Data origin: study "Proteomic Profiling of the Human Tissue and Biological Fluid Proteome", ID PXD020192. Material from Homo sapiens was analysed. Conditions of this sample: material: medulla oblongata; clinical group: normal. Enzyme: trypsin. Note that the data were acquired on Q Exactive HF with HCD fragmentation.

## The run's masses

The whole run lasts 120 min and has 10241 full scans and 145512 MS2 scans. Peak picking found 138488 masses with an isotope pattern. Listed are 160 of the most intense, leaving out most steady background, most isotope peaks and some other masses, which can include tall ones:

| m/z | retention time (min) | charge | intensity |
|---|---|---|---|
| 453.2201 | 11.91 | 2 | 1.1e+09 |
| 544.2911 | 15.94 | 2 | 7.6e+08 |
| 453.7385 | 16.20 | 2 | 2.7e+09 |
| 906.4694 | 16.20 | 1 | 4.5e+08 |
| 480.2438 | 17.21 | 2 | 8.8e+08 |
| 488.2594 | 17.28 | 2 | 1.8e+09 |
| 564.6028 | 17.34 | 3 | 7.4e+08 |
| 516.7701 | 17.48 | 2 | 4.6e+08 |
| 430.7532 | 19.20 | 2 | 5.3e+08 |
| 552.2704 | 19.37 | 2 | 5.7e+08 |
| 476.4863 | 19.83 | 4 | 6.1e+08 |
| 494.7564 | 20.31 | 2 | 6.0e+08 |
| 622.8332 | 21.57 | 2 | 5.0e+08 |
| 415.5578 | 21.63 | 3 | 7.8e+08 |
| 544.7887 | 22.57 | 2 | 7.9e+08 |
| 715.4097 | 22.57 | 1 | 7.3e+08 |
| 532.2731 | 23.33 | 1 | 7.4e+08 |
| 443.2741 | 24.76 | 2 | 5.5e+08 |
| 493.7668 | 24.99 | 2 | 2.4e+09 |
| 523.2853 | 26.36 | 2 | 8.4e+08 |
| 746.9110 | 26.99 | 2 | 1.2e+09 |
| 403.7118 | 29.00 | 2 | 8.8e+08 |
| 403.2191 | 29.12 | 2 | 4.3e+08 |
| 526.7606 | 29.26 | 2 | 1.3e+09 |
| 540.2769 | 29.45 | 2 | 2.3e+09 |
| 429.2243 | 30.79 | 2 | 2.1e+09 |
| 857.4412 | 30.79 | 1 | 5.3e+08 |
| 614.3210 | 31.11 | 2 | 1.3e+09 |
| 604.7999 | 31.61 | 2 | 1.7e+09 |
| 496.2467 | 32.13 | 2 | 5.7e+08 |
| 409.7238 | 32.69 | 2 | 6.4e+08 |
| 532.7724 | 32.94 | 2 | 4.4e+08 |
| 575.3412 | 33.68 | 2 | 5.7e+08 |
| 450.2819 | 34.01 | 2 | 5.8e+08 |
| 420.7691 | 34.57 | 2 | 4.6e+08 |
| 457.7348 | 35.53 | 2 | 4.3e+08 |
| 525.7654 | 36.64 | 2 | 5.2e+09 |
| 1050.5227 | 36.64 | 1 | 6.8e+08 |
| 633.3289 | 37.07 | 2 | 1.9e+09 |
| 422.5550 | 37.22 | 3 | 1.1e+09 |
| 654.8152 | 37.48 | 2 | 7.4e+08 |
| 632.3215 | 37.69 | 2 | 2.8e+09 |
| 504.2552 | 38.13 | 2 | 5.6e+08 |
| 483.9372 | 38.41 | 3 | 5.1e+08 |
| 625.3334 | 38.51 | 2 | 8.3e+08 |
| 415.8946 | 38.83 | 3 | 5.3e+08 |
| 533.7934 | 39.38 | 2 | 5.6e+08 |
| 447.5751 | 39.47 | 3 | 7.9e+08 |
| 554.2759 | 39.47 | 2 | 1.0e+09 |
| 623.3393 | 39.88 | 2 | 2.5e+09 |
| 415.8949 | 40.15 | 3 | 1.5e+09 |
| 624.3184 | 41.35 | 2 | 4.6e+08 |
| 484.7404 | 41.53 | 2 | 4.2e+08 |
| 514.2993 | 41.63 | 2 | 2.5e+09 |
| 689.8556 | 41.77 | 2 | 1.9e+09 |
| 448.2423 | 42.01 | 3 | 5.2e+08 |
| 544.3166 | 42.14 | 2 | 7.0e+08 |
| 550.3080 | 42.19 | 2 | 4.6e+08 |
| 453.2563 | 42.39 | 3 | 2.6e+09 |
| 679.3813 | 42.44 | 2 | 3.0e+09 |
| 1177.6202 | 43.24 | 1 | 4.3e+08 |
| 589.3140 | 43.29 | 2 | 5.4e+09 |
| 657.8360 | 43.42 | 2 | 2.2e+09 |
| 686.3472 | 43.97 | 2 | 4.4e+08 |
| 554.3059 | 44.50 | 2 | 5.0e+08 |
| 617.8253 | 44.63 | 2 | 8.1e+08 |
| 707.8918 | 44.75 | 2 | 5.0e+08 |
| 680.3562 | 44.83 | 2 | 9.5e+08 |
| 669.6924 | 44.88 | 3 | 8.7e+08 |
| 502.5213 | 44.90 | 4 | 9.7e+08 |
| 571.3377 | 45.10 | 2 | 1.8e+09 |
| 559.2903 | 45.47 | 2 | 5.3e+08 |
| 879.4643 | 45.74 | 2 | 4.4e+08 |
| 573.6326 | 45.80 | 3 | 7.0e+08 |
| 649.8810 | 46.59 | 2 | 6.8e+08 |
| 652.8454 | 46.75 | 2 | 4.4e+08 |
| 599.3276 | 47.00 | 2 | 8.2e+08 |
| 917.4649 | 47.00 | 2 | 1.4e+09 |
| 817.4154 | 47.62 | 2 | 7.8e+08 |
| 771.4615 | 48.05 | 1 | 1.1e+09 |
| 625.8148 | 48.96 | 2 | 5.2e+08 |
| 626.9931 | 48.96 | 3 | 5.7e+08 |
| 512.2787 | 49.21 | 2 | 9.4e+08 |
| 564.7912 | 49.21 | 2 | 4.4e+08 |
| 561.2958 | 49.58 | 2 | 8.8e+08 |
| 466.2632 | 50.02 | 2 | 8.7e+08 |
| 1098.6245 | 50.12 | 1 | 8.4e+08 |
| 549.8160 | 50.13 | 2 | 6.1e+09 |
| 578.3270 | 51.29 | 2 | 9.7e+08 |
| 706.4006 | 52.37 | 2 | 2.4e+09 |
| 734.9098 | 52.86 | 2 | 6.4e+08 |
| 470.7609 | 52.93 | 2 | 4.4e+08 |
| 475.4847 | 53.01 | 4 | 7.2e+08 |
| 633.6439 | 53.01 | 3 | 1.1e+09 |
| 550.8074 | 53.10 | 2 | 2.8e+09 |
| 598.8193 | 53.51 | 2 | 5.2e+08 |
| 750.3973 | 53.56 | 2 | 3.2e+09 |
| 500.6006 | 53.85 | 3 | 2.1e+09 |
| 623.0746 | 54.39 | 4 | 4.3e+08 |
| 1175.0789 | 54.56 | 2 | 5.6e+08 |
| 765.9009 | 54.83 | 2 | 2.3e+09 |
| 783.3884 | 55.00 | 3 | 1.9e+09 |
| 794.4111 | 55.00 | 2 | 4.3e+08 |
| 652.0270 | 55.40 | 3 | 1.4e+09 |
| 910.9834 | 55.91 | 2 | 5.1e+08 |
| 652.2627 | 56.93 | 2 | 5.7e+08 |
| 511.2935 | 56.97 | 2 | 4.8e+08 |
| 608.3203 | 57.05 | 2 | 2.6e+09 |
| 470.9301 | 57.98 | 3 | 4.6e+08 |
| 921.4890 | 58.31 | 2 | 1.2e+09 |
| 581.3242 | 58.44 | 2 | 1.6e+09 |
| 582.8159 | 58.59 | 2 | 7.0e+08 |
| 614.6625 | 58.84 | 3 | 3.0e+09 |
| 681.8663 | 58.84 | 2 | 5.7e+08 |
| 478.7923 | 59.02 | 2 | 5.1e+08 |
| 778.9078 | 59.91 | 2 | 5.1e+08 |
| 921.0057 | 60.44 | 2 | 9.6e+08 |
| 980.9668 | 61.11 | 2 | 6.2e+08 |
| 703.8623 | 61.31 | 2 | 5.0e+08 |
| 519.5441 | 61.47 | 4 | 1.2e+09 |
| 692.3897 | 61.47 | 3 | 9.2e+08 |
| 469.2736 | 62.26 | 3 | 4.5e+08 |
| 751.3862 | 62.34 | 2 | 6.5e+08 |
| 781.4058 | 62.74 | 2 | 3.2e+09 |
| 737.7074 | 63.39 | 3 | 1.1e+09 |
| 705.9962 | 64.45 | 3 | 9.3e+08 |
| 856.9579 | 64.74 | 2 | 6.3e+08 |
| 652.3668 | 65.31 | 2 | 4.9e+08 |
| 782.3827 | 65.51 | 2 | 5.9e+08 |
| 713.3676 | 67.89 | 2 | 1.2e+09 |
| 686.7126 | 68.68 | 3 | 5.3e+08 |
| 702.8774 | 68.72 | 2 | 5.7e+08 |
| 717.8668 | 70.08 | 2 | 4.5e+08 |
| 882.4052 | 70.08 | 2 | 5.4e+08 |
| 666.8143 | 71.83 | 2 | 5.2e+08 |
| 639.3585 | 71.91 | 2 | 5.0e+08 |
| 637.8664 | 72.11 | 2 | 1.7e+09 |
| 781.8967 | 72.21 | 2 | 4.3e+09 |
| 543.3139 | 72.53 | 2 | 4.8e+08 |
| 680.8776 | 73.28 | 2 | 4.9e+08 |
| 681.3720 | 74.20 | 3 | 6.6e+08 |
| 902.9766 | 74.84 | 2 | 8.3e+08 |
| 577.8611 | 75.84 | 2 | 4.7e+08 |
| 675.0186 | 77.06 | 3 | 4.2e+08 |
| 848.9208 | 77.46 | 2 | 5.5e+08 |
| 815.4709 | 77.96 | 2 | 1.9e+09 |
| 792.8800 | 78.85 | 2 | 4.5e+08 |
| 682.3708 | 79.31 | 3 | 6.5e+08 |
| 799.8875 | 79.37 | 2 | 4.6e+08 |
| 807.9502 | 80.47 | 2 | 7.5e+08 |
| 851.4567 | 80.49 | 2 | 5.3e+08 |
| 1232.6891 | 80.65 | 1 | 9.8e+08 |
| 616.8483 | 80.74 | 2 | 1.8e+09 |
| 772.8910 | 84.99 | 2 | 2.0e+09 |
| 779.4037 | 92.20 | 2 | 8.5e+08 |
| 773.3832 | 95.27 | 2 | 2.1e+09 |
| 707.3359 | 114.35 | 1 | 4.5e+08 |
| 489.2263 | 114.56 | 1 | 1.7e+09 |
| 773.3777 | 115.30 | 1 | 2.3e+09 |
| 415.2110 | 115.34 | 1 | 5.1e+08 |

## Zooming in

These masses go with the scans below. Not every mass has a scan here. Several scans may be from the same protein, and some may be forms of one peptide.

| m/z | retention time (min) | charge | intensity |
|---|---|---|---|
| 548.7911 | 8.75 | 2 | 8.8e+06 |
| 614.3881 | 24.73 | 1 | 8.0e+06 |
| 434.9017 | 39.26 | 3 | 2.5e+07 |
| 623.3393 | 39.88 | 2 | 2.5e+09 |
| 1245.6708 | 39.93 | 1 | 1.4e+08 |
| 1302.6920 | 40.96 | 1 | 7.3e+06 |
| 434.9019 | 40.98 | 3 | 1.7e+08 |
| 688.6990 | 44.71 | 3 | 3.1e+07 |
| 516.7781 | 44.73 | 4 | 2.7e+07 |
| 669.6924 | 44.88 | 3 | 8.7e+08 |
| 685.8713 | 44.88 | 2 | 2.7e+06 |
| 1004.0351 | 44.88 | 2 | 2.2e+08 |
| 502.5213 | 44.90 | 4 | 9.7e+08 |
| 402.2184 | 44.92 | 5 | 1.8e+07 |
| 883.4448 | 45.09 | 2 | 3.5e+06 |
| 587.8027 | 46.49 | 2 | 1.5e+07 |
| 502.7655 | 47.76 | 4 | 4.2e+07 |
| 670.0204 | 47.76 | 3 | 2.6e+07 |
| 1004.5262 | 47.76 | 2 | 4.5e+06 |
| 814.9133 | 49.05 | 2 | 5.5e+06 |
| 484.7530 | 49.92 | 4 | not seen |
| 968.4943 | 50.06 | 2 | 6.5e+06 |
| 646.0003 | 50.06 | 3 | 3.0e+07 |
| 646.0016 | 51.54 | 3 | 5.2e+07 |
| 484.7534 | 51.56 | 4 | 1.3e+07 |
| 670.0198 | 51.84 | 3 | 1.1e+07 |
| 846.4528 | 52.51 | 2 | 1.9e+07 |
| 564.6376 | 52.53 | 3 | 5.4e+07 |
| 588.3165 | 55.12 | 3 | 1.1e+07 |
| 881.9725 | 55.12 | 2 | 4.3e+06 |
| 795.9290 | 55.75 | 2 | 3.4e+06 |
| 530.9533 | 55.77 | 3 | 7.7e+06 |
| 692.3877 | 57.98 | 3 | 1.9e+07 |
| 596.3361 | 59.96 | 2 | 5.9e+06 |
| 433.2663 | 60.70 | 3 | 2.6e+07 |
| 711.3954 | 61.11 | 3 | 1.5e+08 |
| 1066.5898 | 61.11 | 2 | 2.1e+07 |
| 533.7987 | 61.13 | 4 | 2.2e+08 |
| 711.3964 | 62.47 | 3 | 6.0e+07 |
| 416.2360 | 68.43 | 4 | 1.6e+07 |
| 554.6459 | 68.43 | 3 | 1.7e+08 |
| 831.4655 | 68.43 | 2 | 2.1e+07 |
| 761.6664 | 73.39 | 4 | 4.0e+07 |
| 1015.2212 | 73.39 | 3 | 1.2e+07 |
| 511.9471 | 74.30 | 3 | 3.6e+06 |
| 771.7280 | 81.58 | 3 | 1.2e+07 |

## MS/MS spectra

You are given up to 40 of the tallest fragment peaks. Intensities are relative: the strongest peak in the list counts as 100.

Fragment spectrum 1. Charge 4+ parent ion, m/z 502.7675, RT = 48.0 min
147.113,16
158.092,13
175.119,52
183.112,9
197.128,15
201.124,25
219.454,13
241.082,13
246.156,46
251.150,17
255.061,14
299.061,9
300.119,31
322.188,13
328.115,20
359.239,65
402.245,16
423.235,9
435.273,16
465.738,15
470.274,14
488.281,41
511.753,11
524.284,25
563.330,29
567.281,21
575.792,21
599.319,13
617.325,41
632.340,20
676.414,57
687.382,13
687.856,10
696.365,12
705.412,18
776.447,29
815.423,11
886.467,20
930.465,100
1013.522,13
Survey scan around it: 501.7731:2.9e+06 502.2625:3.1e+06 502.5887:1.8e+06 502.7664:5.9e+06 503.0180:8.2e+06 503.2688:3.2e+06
Identified fragments:
y1 +R 175.12
y2 +A 246.16
y3 +L 359.24
y4 +Q[Deamidated] 488.28
y5 +E 617.33
b9++ 575.79
b10++ +L 632.34
b11++ +Q 696.37
y1-NH3 158.09
y4-H2O 470.27
y5-H2O 599.32
b9-NH3++ 567.28
b11-NH3++ 687.86
Call: KIHEEEVRELQEQ[Deamidated]LAR [secure, 99%]
From: Glial fibrillary acidic protein (GFAP, P14136)

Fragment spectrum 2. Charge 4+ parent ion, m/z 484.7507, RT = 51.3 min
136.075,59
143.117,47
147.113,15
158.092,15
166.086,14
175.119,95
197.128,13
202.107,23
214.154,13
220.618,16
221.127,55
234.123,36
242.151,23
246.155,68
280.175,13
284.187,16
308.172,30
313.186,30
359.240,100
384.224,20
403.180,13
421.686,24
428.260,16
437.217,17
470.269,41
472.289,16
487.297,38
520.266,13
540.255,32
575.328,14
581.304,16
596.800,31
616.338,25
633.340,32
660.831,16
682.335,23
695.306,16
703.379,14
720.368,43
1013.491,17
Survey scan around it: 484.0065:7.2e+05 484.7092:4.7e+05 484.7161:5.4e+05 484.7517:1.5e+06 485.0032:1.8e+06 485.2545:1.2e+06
Compared with scan 1, this peptide measures about 72.07 Da lighter. Shared peaks include scan 1's y1, y2 and y3.
Identified fragments:
y1 +R 175.12
y2 +A 246.16
y3 +L 359.24
y4 +Q 487.30
y5 +E 616.34
b2 +[Carbamidomethyl]-IH 308.17
b3 +E 437.22
b8++ 540.26
b9++ +L 596.80
b10++ +Q 660.83
y1-NH3 158.09
y4-NH3 470.27
a1 143.12
a2 280.18
LQ-CO internal 214.15
LQ internal 242.15
QLA internal 313.19
Call: [Carbamidomethyl]-IHEEEVRELQEQLAR [favoured, 65%]; IH[Carbamidomethyl]EEEVRELQEQLAR [outside chance, 10%]; something else [outside chance, 25%]
From: Glial fibrillary acidic protein (GFAP, P14136), if the peptide is right

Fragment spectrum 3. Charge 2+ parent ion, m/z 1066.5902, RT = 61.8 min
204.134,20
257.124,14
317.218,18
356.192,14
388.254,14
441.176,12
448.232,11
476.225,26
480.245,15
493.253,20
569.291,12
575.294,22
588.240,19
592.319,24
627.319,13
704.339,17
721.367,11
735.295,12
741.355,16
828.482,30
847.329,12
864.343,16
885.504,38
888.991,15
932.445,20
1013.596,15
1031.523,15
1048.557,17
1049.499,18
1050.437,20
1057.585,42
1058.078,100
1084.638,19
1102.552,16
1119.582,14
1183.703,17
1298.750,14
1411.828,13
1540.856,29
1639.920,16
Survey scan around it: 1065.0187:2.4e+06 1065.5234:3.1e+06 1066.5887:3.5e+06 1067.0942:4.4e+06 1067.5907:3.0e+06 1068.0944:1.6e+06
Identified fragments: none
Call: unassigned

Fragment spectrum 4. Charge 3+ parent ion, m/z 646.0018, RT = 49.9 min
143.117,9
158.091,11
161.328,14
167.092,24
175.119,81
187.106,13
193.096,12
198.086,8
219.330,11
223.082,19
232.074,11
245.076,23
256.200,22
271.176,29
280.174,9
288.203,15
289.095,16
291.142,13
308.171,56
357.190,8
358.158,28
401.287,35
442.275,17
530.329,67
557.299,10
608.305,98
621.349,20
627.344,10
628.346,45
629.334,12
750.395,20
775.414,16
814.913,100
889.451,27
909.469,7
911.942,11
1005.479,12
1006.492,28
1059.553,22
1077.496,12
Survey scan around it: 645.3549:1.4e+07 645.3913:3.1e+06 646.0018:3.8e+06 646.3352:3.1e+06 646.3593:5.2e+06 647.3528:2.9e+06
Identified fragments:
y1 +R 175.12
y10++ 621.35
y12++ +EE 750.40
y13++ +E 814.91
y14+++ +H[Carbamidomethyl] 608.31
b2 +IH[Carbamidomethyl] 308.17
y1-NH3 158.09
a2 280.17
EEV internal 358.16
Call: IH[Carbamidomethyl]EEEVRELQEQLAR [outside chance, 35%]; something else [favoured, 65%]
From: Glial fibrillary acidic protein (GFAP, P14136), if the peptide is right

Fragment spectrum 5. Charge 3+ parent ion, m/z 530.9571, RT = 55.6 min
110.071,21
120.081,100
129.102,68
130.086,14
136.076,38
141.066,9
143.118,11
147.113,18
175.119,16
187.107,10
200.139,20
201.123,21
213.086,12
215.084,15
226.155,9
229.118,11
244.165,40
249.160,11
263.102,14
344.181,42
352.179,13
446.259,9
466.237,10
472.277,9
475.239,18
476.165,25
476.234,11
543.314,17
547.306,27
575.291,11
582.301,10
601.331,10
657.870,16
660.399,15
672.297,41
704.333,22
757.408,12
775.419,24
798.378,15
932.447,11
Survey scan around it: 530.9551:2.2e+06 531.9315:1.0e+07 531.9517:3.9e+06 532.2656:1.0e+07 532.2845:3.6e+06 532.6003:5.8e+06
Identified fragments:
y3 +PDL 344.18
y4 +K 472.28
y5 +A 543.31
y7 +DV 757.41
b8++ 475.24
y2-H2O 229.12
b5-NH3 575.29
b6-NH3 704.33
b6-H2O++ 352.18
b8-NH3 932.45
b8-H2O++ 466.24
imm. H 110.07
Call: QQVHVELDVAKPDL [probable, 90%]
From: Glial fibrillary acidic protein (GFAP, P14136)

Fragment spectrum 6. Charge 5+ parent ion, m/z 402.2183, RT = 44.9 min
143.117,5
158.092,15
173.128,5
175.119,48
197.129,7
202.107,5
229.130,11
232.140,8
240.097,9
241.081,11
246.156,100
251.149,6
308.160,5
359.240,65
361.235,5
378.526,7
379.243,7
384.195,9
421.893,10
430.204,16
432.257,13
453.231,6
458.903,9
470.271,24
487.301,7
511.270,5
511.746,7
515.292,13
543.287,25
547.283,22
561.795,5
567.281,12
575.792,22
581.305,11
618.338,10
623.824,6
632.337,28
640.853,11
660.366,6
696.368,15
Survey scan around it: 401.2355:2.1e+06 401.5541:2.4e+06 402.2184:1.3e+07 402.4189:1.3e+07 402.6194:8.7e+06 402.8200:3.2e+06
Relative to scan 1, the neutral mass is about 0.99 Da lighter. Recurring here: scan 1's b9++, b10++, b11++, y1, y2 and y3. Moved by the same mass: scan 1's y4 to 487.30.
Identified fragments:
y1 +R 175.12
y2 +A 246.16
y3 +L 359.24
y4 +Q 487.30
b3 +KIH 379.24
b8++ 511.27
b9++ +E 575.79
b9+++ 384.20
b10++ +L 632.34
b10+++ 421.89
b11++ +Q 696.37
y1-NH3 158.09
y2-NH3 229.13
y4-NH3 470.27
b3-H2O 361.24
b9-NH3++ 567.28
b10-NH3++ 623.82
IH internal 251.15
Call: KIHEEEVRELQEQLAR [secure, 99%]
From: Glial fibrillary acidic protein (GFAP, P14136)

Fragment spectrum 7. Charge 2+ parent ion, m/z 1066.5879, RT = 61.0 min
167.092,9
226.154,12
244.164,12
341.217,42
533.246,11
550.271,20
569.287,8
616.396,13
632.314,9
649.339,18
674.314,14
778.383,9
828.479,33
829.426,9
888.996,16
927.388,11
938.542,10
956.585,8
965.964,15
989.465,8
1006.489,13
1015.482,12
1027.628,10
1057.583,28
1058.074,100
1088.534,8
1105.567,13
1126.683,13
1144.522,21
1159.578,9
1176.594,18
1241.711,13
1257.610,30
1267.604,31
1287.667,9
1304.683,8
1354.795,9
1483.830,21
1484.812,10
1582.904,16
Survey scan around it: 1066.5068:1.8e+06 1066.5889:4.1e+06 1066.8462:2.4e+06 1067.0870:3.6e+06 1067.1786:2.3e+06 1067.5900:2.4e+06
Identified fragments:
y6 616.40
y8 +PD 828.48
y9 +K 956.59
y10 +A 1027.63
y11 +V 1126.68
y12 +D 1241.71
y13 +L 1354.80
y14 +E 1483.83
y15 +V 1582.90
y16++ +H[Carbamidomethyl] 889.00
y17++ +V 938.54
b4 550.27
b5 +V 649.34
b6 +E 778.38
b8 +LD 1006.49
b9 +V 1105.57
b10 +A 1176.59
b11 +K 1304.68
b4-NH3 533.25
b5-NH3 632.31
b8-NH3 989.47
b9-NH3 1088.53
b10-NH3 1159.58
b11-NH3 1287.67
prec-H2O++ 1057.58
prec-NH3++ 1058.07
KP internal 226.15
Call: QQVH[Carbamidomethyl]VELDVAKPDLTAALK [probable, 90%]
From: Glial fibrillary acidic protein (GFAP, P14136)

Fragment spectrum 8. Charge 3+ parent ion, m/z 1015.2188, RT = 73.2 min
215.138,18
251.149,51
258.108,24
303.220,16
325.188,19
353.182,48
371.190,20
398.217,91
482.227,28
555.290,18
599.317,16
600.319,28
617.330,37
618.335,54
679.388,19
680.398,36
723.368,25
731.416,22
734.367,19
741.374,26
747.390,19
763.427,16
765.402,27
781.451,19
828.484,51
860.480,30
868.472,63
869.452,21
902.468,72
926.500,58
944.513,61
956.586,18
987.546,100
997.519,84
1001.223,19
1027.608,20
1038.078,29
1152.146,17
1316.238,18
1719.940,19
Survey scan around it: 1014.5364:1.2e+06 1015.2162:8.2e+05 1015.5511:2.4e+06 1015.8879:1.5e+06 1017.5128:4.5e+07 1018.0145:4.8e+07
Identified fragments:
y7 731.42
y8 +P 828.48
y9 +K 956.59
y10 +A 1027.61
y16 1719.94
y16++ 860.48
y21++ 1152.15
b3 +ELQ 371.19
b6 +EQL 741.37
b3-H2O 353.18
b4-H2O 482.23
b6-H2O 723.37
a2 215.14
Call: ELQEQLARQQ[Deamidated]VHVELDVAKPDLTAALK [outside chance, 35%]; ELQEQLARQ[Deamidated]QVHVELDVAKPDLTAALK [outside chance, 35%]; ELQEQLARQQVHVELDVAKPDLTAALK picked at isotope +1 [outside chance, 15%]
From: Glial fibrillary acidic protein (GFAP, P14136)

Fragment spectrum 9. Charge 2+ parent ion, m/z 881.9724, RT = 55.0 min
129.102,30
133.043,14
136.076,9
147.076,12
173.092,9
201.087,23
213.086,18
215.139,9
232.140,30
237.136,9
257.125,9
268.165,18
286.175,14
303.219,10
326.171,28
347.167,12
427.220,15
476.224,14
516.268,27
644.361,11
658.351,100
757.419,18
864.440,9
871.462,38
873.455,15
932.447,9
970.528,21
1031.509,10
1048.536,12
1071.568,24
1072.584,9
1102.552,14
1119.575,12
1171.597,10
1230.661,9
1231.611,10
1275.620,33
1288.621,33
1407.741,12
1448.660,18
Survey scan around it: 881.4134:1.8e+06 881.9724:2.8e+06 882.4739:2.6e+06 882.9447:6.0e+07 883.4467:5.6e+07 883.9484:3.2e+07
Identified fragments:
y5 516.27
y6 +K 644.36
y13 1407.74
b2 +QQ 257.13
b9 1048.54
b10 +A 1119.58
y2-H2O 173.09
y3-H2O 286.18
b4-NH3 476.22
b8-NH3 932.45
b9-NH3 1031.51
b10-NH3 1102.55
b11-NH3 1230.66
prec-NH3++ 873.46
PDL internal 326.17
PDLT internal 427.22
Call: QQVHVELDVAKPDLTA [probable, 90%]
From: Glial fibrillary acidic protein (GFAP, P14136)

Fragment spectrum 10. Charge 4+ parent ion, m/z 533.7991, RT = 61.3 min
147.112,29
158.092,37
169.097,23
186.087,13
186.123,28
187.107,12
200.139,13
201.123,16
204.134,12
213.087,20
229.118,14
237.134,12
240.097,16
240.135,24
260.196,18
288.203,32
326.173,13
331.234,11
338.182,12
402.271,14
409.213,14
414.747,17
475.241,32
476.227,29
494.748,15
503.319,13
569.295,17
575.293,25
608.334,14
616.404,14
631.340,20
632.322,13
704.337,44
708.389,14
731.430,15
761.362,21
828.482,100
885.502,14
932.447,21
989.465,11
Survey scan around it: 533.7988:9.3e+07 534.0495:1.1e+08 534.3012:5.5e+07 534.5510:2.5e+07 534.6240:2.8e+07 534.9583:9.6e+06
Identified fragments:
y1 +K 147.11
y2 +L 260.20
y3 +A 331.23
y4 +A 402.27
y5 +T 503.32
y6 +L 616.40
y7 +D 731.43
y8 +P 828.48
y8++ 414.75
b8++ 475.24
b2-NH3 240.10
b3-H2O 338.18
b4-NH3 476.23
b5-NH3 575.29
b6-NH3 704.34
b7-NH3++ 409.21
b8-NH3 932.45
VE-CO internal 201.12
PD internal 213.09
VE internal 229.12
VH internal 237.13
PDL internal 326.17
PDLTAA internal 569.30
Call: QQVHVELDVAK[Carbamidomethyl]PDLTAALK [outside chance, 30%]; QQVHVELD[Carbamidomethyl]VAKPDLTAALK [outside chance, 25%]; QQVHVE[Carbamidomethyl]LDVAKPDLTAALK [outside chance, 15%]; something else [outside chance, 30%]
From: Glial fibrillary acidic protein (GFAP, P14136), if the peptide is right

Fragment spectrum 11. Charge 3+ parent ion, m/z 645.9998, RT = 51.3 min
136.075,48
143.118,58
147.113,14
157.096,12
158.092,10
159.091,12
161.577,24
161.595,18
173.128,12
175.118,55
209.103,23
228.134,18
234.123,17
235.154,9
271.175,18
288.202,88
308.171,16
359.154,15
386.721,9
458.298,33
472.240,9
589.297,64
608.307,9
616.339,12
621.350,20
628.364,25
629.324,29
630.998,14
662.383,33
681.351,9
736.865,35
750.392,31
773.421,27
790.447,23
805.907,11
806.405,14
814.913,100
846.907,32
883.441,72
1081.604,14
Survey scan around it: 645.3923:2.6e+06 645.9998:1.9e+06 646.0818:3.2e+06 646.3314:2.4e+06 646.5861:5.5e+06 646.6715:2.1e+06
Identified fragments:
y1 +R 175.12
y5 616.34
y10++ 621.35
y12++ +EE 750.39
y13++ +E 814.91
y14++ +H 883.44
y14+++ 589.30
b2 +[Carbamidomethyl]-IH 308.17
y1-NH3 158.09
y13-H2O++ 805.91
y13-NH3++ 806.41
a1 143.12
Call: [Carbamidomethyl]-IHEEEVRELQEQLAR [outside chance, 35%]; something else [favoured, 65%]
From: Glial fibrillary acidic protein (GFAP, P14136), if the peptide is right

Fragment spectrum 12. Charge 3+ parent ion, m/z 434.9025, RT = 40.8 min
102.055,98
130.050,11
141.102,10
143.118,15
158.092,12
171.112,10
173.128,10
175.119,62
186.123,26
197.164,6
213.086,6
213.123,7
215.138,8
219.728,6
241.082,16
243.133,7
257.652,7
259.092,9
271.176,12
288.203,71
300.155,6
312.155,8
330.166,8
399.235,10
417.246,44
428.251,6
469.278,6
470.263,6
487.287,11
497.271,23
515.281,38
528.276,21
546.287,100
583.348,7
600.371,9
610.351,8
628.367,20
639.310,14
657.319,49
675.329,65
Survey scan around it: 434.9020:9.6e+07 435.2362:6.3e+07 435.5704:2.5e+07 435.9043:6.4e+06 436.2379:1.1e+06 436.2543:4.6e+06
Identified fragments:
y1 +R 175.12
y2 +I 288.20
y3 +E 417.25
y4 +E 546.29
y5 +E 675.33
b1 +[Carbamidomethyl]-K 186.12
b3 +IE 428.25
b4 +S 515.28
b5 +L 628.37
y1-NH3 158.09
y2-NH3 271.18
y3-H2O 399.24
y4-H2O 528.28
y5-H2O 657.32
b2-H2O++ 141.10
b4-H2O 497.27
b5-H2O 610.35
a4 487.29
a5 600.37
IE-CO internal 215.14
EE-H2O internal 241.08
IE internal 243.13
EE internal 259.09
IES-H2O internal 312.16
IES internal 330.17
imm. E 102.06
Call: [Carbamidomethyl]-KIESLEEEIR [probable, 90%]
From: Glial fibrillary acidic protein (GFAP, P14136)

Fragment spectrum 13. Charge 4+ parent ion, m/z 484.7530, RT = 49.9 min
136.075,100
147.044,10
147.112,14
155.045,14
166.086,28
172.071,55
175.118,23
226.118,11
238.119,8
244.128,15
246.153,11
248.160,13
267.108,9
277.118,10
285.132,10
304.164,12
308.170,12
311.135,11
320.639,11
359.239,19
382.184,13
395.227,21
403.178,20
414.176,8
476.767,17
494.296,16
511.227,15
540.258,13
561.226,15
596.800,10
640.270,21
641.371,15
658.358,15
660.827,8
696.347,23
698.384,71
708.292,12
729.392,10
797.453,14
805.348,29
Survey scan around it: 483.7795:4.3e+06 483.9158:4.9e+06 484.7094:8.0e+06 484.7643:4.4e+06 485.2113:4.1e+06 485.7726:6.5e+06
Identified fragments:
y1 +R 175.12
y2 +A 246.15
y3 +L 359.24
b2 +[Carbamidomethyl]-IH 308.17
b8++ 540.26
b9++ +L 596.80
b10++ +Q 660.83
Call: [Carbamidomethyl]-IHEEEVRELQEQLAR [outside chance, 30%]; IH[Carbamidomethyl]EEEVRELQEQLAR [outside chance, 10%]; something else [uncertain, 60%]
From: Glial fibrillary acidic protein (GFAP, P14136), if the peptide is right

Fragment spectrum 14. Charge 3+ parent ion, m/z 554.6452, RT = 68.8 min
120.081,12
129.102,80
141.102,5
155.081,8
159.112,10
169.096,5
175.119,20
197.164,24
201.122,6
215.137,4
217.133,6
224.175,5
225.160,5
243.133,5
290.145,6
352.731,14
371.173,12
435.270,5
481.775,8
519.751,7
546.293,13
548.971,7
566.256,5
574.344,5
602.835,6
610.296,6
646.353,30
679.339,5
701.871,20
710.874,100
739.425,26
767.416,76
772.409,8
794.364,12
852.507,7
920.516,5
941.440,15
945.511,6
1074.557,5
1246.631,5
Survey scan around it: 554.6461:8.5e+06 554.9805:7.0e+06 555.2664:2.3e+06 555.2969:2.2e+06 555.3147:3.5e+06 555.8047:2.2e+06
Identified fragments:
y1 +R 175.12
y3 +FL 435.27
y5++ +IR 352.73
y7++ +EE 481.78
y8++ +E 546.29
y9++ +L 602.84
y10++ +S 646.35
y11++ +E 710.87
y12++ +I 767.42
y4-NH3 574.34
y7-NH3 945.51
y8-NH3 1074.56
y11-H2O++ 701.87
b2-H2O 224.18
b2-NH3 225.16
b8-NH3 941.44
prec-NH3+++ 548.97
SL internal 201.12
IE-CO internal 215.14
IE internal 243.13
imm. F 120.08
Call: KIESLEEEIRFLR [secure, 99%]
From: Glial fibrillary acidic protein (GFAP, P14136)

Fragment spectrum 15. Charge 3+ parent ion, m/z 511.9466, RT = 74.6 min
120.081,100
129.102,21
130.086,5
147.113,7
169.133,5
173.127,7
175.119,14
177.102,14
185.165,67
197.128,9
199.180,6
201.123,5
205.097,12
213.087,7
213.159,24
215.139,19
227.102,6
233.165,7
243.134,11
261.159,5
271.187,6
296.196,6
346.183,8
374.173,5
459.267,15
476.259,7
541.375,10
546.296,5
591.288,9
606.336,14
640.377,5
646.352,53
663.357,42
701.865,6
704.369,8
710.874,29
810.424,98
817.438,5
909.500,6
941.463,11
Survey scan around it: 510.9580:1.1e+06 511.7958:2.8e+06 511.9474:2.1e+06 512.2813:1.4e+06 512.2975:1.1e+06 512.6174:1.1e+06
Compared with scan 14, the neutral mass is about 128.10 Da lighter. Shared peaks include scan 14's y1, y8++, y10++ and y11++.
Identified fragments:
y1 +R 175.12
y8++ 546.30
y10++ +SL 646.35
y11++ +E 710.87
b2 +IE 243.13
y11-H2O++ 701.87
a2 215.14
imm. F 120.08
Call: IESLEEEIRFLR [probable, 90%]
From: Glial fibrillary acidic protein (GFAP, P14136)

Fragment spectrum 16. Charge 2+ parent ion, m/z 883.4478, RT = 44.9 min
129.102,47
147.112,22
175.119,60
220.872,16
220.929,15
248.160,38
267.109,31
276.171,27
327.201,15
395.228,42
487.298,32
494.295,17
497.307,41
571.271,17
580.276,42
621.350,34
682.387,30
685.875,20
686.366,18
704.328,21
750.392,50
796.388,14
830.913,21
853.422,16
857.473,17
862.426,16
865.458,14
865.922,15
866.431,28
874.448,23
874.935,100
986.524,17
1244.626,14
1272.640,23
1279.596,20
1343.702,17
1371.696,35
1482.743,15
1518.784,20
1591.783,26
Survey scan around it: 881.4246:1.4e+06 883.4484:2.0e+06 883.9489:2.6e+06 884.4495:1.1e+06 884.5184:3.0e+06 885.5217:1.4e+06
Identified fragments:
y1 +R 175.12
y4 +QLA 487.30
y7 +LQE 857.47
y8 +E 986.52
y10++ +VR 621.35
y11++ +E 685.88
y12++ +E 750.39
b2 +HE 267.11
b10 1279.60
b11++ +Q 704.33
b13 +LA 1591.78
b13++ 796.39
y12-NH3 1482.74
prec-H2O++ 874.45
prec-NH3++ 874.94
Call: HEEEVRELQEQLAR [secure, 99%]
From: Glial fibrillary acidic protein (GFAP, P14136)

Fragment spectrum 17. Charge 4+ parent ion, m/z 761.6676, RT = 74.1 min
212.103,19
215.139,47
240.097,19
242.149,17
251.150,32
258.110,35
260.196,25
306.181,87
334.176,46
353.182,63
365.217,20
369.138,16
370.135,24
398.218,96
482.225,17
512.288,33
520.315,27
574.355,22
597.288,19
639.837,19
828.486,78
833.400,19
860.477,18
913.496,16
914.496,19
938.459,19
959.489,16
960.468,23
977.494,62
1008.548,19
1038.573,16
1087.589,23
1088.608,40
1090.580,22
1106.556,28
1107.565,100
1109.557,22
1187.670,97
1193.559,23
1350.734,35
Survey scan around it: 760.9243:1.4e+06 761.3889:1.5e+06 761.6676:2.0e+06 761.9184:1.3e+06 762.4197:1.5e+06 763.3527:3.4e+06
Identified fragments:
y2 +LK 260.20
y8 828.49
y16++ 860.48
y19++ +Q[Deamidated]QV 1038.57
b16++ 959.49
b3-H2O 353.18
b4-H2O 482.23
a2 215.14
Call: ELQEQLARQ[Deamidated]QVHVELDVAKPDLTAALK [outside chance, 20%]; ELQEQLARQQ[Deamidated]VHVELDVAKPDLTAALK [outside chance, 20%]; ELQEQ[Deamidated]LARQQVHVELDVAKPDLTAALK [outside chance, 10%]; something else [uncertain, 50%]
From: Glial fibrillary acidic protein (GFAP, P14136), if the peptide is right

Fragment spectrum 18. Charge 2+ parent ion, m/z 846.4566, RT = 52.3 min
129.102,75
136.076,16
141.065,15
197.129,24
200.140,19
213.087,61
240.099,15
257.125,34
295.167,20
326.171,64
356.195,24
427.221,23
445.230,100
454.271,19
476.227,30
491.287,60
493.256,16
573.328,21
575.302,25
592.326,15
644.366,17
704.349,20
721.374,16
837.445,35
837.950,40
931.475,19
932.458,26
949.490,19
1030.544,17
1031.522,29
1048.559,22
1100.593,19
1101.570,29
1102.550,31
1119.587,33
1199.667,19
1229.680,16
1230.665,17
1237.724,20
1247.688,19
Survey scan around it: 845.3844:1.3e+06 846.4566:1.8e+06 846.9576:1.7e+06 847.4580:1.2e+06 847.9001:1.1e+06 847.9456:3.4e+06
Relative to scan 9, the neutral mass is about 71.03 Da lighter. The peaks in common include that scan's b2, b9 and b10. Moved by the same mass: scan 9's y5 to 445.23 (y4 here), y6 to 573.33 (y5 here).
Identified fragments:
y4 445.23
y5 +K 573.33
y6 +A 644.37
y10 1100.59
y11 +V 1199.67
b2 +QQ 257.13
b3 +V 356.20
b4 +H 493.26
b5 +V 592.33
b6 +E 721.37
b8 +LD 949.49
b9 +V 1048.56
b10 +A 1119.59
b11 +K 1247.69
y4-H2O 427.22
b2-NH3 240.10
b4-NH3 476.23
b5-NH3 575.30
b6-NH3 704.35
b8-H2O 931.48
b8-NH3 932.46
b9-H2O 1030.54
b9-NH3 1031.52
b10-H2O 1101.57
b10-NH3 1102.55
b11-H2O 1229.68
b11-NH3 1230.67
prec-H2O++ 837.45
prec-NH3++ 837.95
AK internal 200.14
PD internal 213.09
PDL internal 326.17
KPDL internal 454.27
Call: QQVHVELDVAKPDLT [secure, 99%]
From: Glial fibrillary acidic protein (GFAP, P14136)

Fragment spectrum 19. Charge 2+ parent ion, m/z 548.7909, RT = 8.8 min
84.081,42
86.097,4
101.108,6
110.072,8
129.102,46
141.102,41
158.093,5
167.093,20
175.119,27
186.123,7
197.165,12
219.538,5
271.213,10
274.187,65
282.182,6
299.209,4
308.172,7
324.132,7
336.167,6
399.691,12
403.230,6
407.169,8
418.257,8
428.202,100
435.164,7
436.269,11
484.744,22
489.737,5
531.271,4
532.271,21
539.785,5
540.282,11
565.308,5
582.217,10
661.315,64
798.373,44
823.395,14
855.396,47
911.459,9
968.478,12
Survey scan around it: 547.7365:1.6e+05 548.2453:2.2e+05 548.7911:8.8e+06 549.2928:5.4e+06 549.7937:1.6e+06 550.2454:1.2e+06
Identified fragments:
y1 +R 175.12
y2 +V 274.19
y3 +E 403.23
y4 +E 532.27
y5 +E 661.32
y6 +H[Carbamidomethyl] 855.40
y6++ 428.20
y7 +I 968.48
y7++ 484.74
b3 +KIH[Carbamidomethyl] 436.27
b4 +E 565.31
b6 +EE 823.40
y1-NH3 158.09
b3-H2O 418.26
a1 101.11
prec-H2O++ 539.79
prec-NH3++ 540.28
IH[Carbamidomethyl] internal 308.17
H[Carbamidomethyl]E internal 324.13
H[Carbamidomethyl]EEE internal 582.22
imm. K-NH3 84.08
imm. L/I 86.10
imm. H 110.07
Call: KIH[Carbamidomethyl]EEEVR [favoured, 65%]; something else [outside chance, 35%]
From: Glial fibrillary acidic protein (GFAP, P14136), if the peptide is right

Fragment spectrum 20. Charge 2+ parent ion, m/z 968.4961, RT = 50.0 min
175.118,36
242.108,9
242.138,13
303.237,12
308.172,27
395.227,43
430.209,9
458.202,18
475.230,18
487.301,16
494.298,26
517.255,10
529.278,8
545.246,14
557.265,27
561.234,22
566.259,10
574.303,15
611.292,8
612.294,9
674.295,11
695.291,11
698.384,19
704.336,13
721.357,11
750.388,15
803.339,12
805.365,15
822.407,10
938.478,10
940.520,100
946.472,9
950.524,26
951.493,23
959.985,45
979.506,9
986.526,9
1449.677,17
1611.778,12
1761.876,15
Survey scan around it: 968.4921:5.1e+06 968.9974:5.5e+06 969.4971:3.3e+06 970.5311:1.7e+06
Identified fragments:
y1 +R 175.12
y4 +QLA 487.30
y8 986.53
y12++ 750.39
b2 +[Carbamidomethyl]-IH 308.17
b4 +EE 566.26
b5 +E 695.29
b11 1449.68
b14 +QLA 1761.88
y13-NH3 1611.78
prec-NH3++ 959.99
Call: [Carbamidomethyl]-IHEEEVRELQEQLAR [uncertain, 45%]; IH[Carbamidomethyl]EEEVRELQEQLAR [outside chance, 30%]; something else [outside chance, 25%]
From: Glial fibrillary acidic protein (GFAP, P14136), if the peptide is right

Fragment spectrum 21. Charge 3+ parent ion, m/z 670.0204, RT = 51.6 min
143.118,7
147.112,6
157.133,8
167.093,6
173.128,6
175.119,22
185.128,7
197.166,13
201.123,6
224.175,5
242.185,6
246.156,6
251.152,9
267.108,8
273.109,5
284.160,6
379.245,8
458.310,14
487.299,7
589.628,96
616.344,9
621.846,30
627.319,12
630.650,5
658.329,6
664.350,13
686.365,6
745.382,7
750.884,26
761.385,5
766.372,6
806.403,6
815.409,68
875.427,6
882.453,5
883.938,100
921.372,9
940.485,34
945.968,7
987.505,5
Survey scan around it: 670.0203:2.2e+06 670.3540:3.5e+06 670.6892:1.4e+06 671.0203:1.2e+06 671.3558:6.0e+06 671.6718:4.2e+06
Compared with scan 6, the neutral mass is about 0.98 Da heavier. Recurring here: scan 6's b3, y1, y2 and y4.
Identified fragments:
y1 +R 175.12
y2 +A 246.16
y4 +QL 487.30
y5 +E 616.34
y6 +Q[Deamidated] 745.38
y8 +EL 987.51
y10++ +VR 621.85
y11++ +E 686.37
y12++ +E 750.88
y13++ +E 815.41
y14++ +H 883.94
y14+++ 589.63
y15++ +I 940.49
y15+++ 627.32
b2 +KI 242.19
b3 +H 379.25
b6 +EEE 766.37
b12++ 761.39
y13-H2O++ 806.40
y14-NH3++ 875.43
b2-H2O 224.18
prec-NH3+++ 664.35
LA-CO internal 157.13
LA internal 185.13
IH internal 251.15
HE internal 267.11
Call: KIHEEEVRELQ[Deamidated]EQLAR [secure, 99%]
From: Glial fibrillary acidic protein (GFAP, P14136)

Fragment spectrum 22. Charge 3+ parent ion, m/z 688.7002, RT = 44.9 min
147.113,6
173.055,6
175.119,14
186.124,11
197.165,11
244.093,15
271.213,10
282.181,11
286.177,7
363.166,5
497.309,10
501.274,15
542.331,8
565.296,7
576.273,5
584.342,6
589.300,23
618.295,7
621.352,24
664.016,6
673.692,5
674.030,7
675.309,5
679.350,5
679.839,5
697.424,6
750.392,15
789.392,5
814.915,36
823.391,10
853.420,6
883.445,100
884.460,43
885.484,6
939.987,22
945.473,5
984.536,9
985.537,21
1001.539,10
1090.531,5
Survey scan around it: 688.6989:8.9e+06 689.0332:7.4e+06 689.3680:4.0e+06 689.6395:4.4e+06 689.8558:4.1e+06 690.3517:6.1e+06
Against scan 16, this peptide measures about 298.20 Da heavier. Recurring here: scan 16's y1, y10++ and y12++. Shifted by that mass, divided by the ion's charge: scan 16's b11++ to 853.42 (b13++ here).
Identified fragments:
y1 +R 175.12
y10++ 621.35
y12++ +EE 750.39
y13++ +E 814.92
y14++ +H 883.45
y14+++ 589.30
y15++ +I 939.99
b6 823.39
b12++ 789.39
b13++ +Q 853.42
b2-NH3 282.18
a2 271.21
Call: K[Carbamidomethyl]IHEEEVRELQEQLAR [uncertain, 55%]; [Carbamidomethyl]-KIHEEEVRELQEQLAR [outside chance, 35%]
From: Glial fibrillary acidic protein (GFAP, P14136)

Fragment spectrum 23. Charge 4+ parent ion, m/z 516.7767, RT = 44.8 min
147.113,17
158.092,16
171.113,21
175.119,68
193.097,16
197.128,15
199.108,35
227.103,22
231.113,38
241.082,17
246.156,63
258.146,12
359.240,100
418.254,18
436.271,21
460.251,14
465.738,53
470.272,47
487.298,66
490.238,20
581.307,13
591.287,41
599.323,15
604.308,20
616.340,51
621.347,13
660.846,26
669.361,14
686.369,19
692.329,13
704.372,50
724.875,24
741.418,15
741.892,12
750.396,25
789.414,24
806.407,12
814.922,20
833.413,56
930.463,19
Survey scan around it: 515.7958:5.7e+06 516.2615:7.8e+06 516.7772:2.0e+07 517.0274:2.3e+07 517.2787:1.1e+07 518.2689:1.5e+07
Compared with scan 6, the neutral mass is about 57.02 Da heavier. The peaks in common include scan 6's y1, y2, y3 and y4. Moved by the same mass, divided by the ion's charge: scan 6's b3 to 436.27, b9++ to 604.31, b10++ to 660.85, b11++ to 724.88.
Identified fragments:
y1 +R 175.12
y2 +A 246.16
y3 +L 359.24
y4 +Q 487.30
y5 +E 616.34
y10++ 621.35
y12++ +EE 750.40
y13++ +E 814.92
b3 +[Carbamidomethyl]-KIH 436.27
b9++ 604.31
b10++ +L 660.85
b11++ +Q 724.88
y1-NH3 158.09
y4-NH3 470.27
y5-NH3 599.32
y12-NH3++ 741.89
y13-NH3++ 806.41
b3-H2O 418.25
Call: [Carbamidomethyl]-KIHEEEVRELQEQLAR [uncertain, 60%]; KIH[Carbamidomethyl]EEEVRELQEQLAR [outside chance, 10%]; something else [outside chance, 30%]
From: Glial fibrillary acidic protein (GFAP, P14136), if the peptide is right

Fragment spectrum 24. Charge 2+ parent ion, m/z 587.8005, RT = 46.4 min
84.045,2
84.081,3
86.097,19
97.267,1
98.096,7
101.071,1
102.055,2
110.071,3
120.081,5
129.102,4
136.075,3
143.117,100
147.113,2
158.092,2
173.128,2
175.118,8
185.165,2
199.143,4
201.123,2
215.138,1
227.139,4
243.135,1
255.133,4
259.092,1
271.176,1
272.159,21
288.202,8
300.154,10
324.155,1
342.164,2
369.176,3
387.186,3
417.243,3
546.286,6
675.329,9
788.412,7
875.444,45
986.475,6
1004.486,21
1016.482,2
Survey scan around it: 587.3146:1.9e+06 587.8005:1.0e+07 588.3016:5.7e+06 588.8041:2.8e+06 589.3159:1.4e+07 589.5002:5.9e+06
Relative to scan 12, this peptide measures about 128.10 Da lighter. Shared peaks include that scan's y1, y2, y3, y4 and y5. Moved by the same mass: that scan's b3 to 300.15 (b2 here), b4 to 387.19 (b3 here).
Identified fragments:
y1 +R 175.12
y2 +I 288.20
y3 +E 417.24
y4 +E 546.29
y5 +E 675.33
y6 +L 788.41
y7 +S 875.44
y8 +E 1004.49
b2 +[Carbamidomethyl]-IE 300.15
b3 +S 387.19
y1-NH3 158.09
y2-NH3 271.18
y8-H2O 986.48
b3-H2O 369.18
a1 143.12
a2 272.16
SL-CO internal 173.13
SL internal 201.12
LE-CO internal 215.14
LE internal 243.14
EE internal 259.09
imm. E-H2O 84.05
imm. L/I 86.10
imm. E 102.06
Call: [Carbamidomethyl]-IESLEEEIR [probable, 85%]; something else [outside chance, 15%]
From: Glial fibrillary acidic protein (GFAP, P14136)

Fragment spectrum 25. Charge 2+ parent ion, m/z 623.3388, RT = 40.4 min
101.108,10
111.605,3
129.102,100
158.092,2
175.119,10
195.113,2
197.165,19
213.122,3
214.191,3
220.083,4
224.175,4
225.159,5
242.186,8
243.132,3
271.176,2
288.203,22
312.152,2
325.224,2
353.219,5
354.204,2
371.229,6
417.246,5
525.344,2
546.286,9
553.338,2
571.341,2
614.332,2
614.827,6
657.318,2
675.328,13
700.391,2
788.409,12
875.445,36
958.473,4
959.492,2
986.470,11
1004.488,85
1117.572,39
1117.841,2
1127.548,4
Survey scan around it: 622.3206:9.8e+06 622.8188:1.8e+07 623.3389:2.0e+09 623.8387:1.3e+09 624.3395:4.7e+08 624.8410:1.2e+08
Against scan 12, this peptide measures about 57.02 Da lighter. The peaks in common include scan 12's y1, y2, y3, y4 and y5. Shifted by that mass: scan 12's b3 to 371.23, b5 to 571.34.
Identified fragments:
y1 +R 175.12
y2 +I 288.20
y3 +E 417.25
y4 +E 546.29
y5 +E 675.33
y6 +L 788.41
y7 +S 875.45
y8 +E 1004.49
y9 +I 1117.57
b2 +KI 242.19
b3 +E 371.23
b5 +SL 571.34
b6 +E 700.39
b8 +EE 958.47
y1-NH3 158.09
y2-NH3 271.18
y5-H2O 657.32
y8-H2O 986.47
b2-H2O 224.18
b2-NH3 225.16
b3-H2O 353.22
b3-NH3 354.20
b5-H2O 553.34
a1 101.11
a2 214.19
prec-H2O++ 614.33
prec-NH3++ 614.83
IE internal 243.13
Call: KIESLEEEIR [secure, 99%]
From: Glial fibrillary acidic protein (GFAP, P14136)

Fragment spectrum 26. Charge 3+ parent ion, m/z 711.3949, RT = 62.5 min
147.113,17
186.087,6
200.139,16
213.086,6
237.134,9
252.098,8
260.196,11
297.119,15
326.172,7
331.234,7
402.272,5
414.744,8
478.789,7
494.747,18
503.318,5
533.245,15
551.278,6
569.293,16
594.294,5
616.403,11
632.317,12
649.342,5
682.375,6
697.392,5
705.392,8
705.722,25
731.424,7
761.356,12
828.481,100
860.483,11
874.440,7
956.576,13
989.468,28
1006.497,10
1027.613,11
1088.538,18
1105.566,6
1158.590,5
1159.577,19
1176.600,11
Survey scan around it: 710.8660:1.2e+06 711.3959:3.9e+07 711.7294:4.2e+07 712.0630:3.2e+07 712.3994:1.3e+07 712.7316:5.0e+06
Identified fragments:
y1 +K 147.11
y2 +L 260.20
y3 +A 331.23
y4 +A 402.27
y5 +T 503.32
y6 +L 616.40
y7 +D 731.42
y8 +P 828.48
y8++ 414.74
y9 +K 956.58
y9++ 478.79
y10 +A 1027.61
y16++ 860.48
b1 +[Carbamidomethyl]-Q 186.09
b5 649.34
b8 +ELD 1006.50
b9 +V 1105.57
b10 +A 1176.60
b2-NH3 297.12
b4-NH3 533.25
b5-NH3 632.32
b6-NH3 761.36
b7-NH3 874.44
b8-NH3 989.47
b8-H2O++ 494.75
b9-NH3 1088.54
b10-H2O 1158.59
b10-NH3 1159.58
prec-H2O+++ 705.39
prec-NH3+++ 705.72
AK internal 200.14
PD internal 213.09
VH internal 237.13
PDL internal 326.17
PDLTAA internal 569.29
Call: [Carbamidomethyl]-QQVHVELDVAKPDLTAALK [uncertain, 50%]; something else [uncertain, 50%]
From: Glial fibrillary acidic protein (GFAP, P14136), if the peptide is right

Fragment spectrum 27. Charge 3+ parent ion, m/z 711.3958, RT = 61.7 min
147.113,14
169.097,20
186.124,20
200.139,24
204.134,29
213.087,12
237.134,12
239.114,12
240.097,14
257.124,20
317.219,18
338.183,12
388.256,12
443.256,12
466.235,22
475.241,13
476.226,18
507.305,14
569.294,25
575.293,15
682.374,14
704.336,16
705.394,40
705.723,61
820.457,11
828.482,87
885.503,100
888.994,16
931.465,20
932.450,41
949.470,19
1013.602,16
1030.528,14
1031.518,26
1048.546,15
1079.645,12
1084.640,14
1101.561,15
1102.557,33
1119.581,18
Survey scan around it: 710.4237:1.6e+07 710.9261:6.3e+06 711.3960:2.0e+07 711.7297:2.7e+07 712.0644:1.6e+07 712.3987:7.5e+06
Identified fragments: none
Call: unidentified

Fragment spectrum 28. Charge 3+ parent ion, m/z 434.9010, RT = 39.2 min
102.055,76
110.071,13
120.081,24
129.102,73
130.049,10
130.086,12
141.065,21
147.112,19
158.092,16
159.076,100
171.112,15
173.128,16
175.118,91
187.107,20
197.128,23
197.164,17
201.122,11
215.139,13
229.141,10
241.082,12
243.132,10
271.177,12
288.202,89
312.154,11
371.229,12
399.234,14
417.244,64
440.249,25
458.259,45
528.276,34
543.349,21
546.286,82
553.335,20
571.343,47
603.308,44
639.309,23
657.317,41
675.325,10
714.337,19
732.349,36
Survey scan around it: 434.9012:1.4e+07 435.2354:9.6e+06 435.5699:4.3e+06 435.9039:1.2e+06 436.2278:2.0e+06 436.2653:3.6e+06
Identified fragments: none
Call: not identified

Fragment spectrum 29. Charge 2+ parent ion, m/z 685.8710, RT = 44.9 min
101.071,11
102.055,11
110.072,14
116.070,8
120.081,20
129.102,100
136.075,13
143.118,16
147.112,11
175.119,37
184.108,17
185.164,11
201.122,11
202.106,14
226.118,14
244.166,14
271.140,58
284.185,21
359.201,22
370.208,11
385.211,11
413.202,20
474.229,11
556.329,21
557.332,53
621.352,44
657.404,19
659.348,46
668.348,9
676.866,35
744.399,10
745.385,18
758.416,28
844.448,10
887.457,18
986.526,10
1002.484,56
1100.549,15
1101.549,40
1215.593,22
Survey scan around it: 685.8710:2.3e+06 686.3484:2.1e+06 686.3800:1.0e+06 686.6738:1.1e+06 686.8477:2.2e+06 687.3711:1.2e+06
Compared with scan 16, the neutral mass is about 395.15 Da lighter. The peaks in common include that scan's y1, y8 and y10++.
Identified fragments:
y1 +R 175.12
y6 744.40
y8 +EL 986.53
y10++ +VR 621.35
a1 102.06
a2 201.12
prec-H2O++ 676.87
imm. Q 101.07
Call: EVRELQEQLAR [favoured, 70%]; something else [outside chance, 30%]
From: Glial fibrillary acidic protein (GFAP, P14136), if the peptide is right

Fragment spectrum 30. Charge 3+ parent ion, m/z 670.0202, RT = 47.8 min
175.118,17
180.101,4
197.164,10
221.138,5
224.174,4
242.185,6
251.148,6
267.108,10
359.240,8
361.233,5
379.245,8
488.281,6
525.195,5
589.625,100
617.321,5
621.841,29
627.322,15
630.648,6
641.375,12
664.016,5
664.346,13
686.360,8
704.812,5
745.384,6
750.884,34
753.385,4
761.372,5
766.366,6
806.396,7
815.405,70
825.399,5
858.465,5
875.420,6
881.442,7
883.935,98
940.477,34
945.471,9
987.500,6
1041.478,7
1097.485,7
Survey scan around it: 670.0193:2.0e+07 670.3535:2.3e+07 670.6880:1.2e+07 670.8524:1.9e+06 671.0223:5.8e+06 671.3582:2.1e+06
Same precursor as scan 21, but 4 min earlier. A modification may sit on another residue here, which would move the fragments between the two sites. The peaks in common include scan 21's y10++, y11++, y12++, y13++, y14++, y14+++, y15++ and y15+++.
Identified fragments:
y1 +R 175.12
y3 +LA 359.24
y4 +Q[Deamidated] 488.28
y5 +E 617.32
y6 +Q 745.38
y7 +L 858.47
y8 +E 987.50
y10++ +VR 621.84
y11++ +E 686.36
y12++ +E 750.88
y13++ +E 815.41
y14++ +H 883.94
y14+++ 589.63
y15++ +I 940.48
y15+++ 627.32
b2 +KI 242.19
b3 +H 379.25
b6 +EEE 766.37
b13++ 825.40
y13-H2O++ 806.40
y14-NH3++ 875.42
b2-H2O 224.17
b3-H2O 361.23
prec-H2O+++ 664.02
prec-NH3+++ 664.35
IH internal 251.15
HE internal 267.11
HEEE internal 525.20
Call: KIHEEEVRELQEQ[Deamidated]LAR [secure, 98%]
From: Glial fibrillary acidic protein (GFAP, P14136)

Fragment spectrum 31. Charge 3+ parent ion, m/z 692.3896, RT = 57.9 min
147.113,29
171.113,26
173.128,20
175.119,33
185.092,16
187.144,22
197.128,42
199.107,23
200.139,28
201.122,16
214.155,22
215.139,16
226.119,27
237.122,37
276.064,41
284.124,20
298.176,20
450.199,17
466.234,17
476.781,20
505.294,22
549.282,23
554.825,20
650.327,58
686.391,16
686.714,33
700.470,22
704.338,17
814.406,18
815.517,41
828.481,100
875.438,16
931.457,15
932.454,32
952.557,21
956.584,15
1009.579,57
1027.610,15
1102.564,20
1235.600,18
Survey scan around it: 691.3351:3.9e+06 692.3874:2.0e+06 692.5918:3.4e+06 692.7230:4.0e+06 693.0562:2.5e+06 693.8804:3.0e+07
Relative to scan 7, the neutral mass is about 57.01 Da lighter. The peaks in common include scan 7's y8, y9 and y10.
Identified fragments:
y1 +K 147.11
y8 828.48
y9 +K 956.58
y10 +A 1027.61
b6-NH3 704.34
b8-H2O 931.46
b8-NH3 932.45
b8-H2O++ 466.23
b10-NH3 1102.56
prec-H2O+++ 686.39
prec-NH3+++ 686.71
Call: QQVHVELDVAKPDLTAALK [uncertain, 60%]; something else [uncertain, 40%]
From: Glial fibrillary acidic protein (GFAP, P14136), if the peptide is right

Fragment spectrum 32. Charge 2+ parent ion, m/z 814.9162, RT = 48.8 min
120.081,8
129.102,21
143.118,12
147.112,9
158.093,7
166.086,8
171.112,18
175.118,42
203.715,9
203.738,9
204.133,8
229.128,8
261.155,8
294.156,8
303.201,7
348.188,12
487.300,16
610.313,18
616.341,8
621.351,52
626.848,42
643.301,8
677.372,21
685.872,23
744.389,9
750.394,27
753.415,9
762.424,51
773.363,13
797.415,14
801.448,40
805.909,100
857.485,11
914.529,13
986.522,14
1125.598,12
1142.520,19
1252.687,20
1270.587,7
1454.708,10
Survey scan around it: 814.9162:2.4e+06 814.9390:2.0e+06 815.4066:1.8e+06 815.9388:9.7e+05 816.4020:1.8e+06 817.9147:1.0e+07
Against scan 16, the neutral mass is about 137.06 Da lighter. Recurring here: scan 16's y1, y4, y7, y8, y10++, y11++ and y12++. Moved by the same mass: scan 16's b10 to 1142.52 (b9 here), b13 to 1454.71 (b12 here).
Identified fragments:
y1 +R 175.12
y4 +QLA 487.30
y5 +E 616.34
y6 +Q 744.39
y7 +L 857.49
y8 +E 986.52
y10++ +VR 621.35
y11++ +E 685.87
y12++ +E 750.39
b5 643.30
b9 1142.52
b10 +Q 1270.59
b12 +LA 1454.71
y1-NH3 158.09
y2-NH3 229.13
y9-NH3 1125.60
prec-H2O++ 805.91
Call: EEEVRELQEQLAR [secure, 99%]
From: Glial fibrillary acidic protein (GFAP, P14136)

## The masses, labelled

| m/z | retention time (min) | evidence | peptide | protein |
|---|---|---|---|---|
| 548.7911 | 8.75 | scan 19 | KIH[Carbamidomethyl]EEEVR (uncertain) | GFAP, if the peptide is right |
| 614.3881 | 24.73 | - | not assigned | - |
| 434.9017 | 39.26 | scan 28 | not assigned | - |
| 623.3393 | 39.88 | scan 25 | KIESLEEEIR | GFAP |
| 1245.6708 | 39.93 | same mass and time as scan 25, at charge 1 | KIESLEEEIR | GFAP |
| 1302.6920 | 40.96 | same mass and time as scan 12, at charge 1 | [Carbamidomethyl]-KIESLEEEIR | GFAP |
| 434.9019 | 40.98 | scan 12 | [Carbamidomethyl]-KIESLEEEIR | GFAP |
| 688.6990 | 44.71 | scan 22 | K[Carbamidomethyl]IHEEEVRELQEQLAR (site uncertain) | GFAP |
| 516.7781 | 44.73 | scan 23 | [Carbamidomethyl]-KIHEEEVRELQEQLAR (uncertain) | GFAP, if the peptide is right |
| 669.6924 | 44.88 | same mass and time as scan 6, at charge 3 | KIHEEEVRELQEQLAR | GFAP |
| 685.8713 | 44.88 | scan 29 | EVRELQEQLAR (uncertain) | GFAP, if the peptide is right |
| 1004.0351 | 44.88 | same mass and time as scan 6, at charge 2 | KIHEEEVRELQEQLAR | GFAP |
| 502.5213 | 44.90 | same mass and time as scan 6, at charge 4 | KIHEEEVRELQEQLAR | GFAP |
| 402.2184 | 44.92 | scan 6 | KIHEEEVRELQEQLAR | GFAP |
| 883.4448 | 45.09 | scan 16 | HEEEVRELQEQLAR | GFAP |
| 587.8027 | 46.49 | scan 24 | [Carbamidomethyl]-IESLEEEIR | GFAP |
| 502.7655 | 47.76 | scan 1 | KIHEEEVRELQEQ[Deamidated]LAR | GFAP |
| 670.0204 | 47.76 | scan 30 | KIHEEEVRELQEQ[Deamidated]LAR | GFAP |
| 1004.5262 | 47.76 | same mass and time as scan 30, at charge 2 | KIHEEEVRELQEQ[Deamidated]LAR | GFAP |
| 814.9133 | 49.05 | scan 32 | EEEVRELQEQLAR | GFAP |
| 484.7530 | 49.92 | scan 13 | [Carbamidomethyl]-IHEEEVRELQEQLAR (only a guess) | GFAP, if the peptide is right |
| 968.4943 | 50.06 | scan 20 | [Carbamidomethyl]-IHEEEVRELQEQLAR (only a guess) | GFAP, if the peptide is right |
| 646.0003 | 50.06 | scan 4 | IH[Carbamidomethyl]EEEVRELQEQLAR (only a guess) | GFAP, if the peptide is right |
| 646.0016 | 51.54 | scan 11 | [Carbamidomethyl]-IHEEEVRELQEQLAR (only a guess) | GFAP, if the peptide is right |
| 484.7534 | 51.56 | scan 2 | [Carbamidomethyl]-IHEEEVRELQEQLAR (uncertain) | GFAP, if the peptide is right |
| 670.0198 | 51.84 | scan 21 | KIHEEEVRELQ[Deamidated]EQLAR | GFAP |
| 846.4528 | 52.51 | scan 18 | QQVHVELDVAKPDLT | GFAP |
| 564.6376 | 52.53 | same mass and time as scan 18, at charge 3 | QQVHVELDVAKPDLT | GFAP |
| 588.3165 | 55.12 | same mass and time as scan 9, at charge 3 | QQVHVELDVAKPDLTA | GFAP |
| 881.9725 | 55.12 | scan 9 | QQVHVELDVAKPDLTA | GFAP |
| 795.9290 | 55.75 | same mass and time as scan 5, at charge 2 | QQVHVELDVAKPDL | GFAP |
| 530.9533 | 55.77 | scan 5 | QQVHVELDVAKPDL | GFAP |
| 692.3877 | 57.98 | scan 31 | QQVHVELDVAKPDLTAALK (uncertain) | GFAP, if the peptide is right |
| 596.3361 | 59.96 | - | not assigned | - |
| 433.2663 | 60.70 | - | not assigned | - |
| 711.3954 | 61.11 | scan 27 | not assigned | - |
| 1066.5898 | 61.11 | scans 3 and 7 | QQVH[Carbamidomethyl]VELDVAKPDLTAALK | GFAP |
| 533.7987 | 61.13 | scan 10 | QQVHVELDVAK[Carbamidomethyl]PDLTAALK (only a guess) | GFAP, if the peptide is right |
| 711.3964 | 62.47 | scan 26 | [Carbamidomethyl]-QQVHVELDVAKPDLTAALK (only a guess) | GFAP, if the peptide is right |
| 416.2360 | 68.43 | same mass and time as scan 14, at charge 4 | KIESLEEEIRFLR | GFAP |
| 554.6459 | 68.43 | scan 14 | KIESLEEEIRFLR | GFAP |
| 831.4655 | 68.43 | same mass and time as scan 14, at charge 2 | KIESLEEEIRFLR | GFAP |
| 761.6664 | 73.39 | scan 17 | ELQEQLARQ[Deamidated]QVHVELDVAKPDLTAALK (only a guess) | GFAP, if the peptide is right |
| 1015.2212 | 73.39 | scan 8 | ELQEQLARQQ[Deamidated]VHVELDVAKPDLTAALK (uncertain) | GFAP |
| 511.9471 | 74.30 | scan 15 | IESLEEEIRFLR | GFAP |
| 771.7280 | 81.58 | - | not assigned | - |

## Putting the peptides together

- Scans 1, 5, 6, 7, 8, 9, 12, 14, 15, 16, 18, 21, 22, 24, 25, 30 and 32: 12 peptides of Glial fibrillary acidic protein (GFAP, P14136). These scans cover residues 189-236 of its 432 residues. Scans 2, 4, 10, 11, 13, 17, 19, 20, 23, 26, 29 and 31 may belong here too.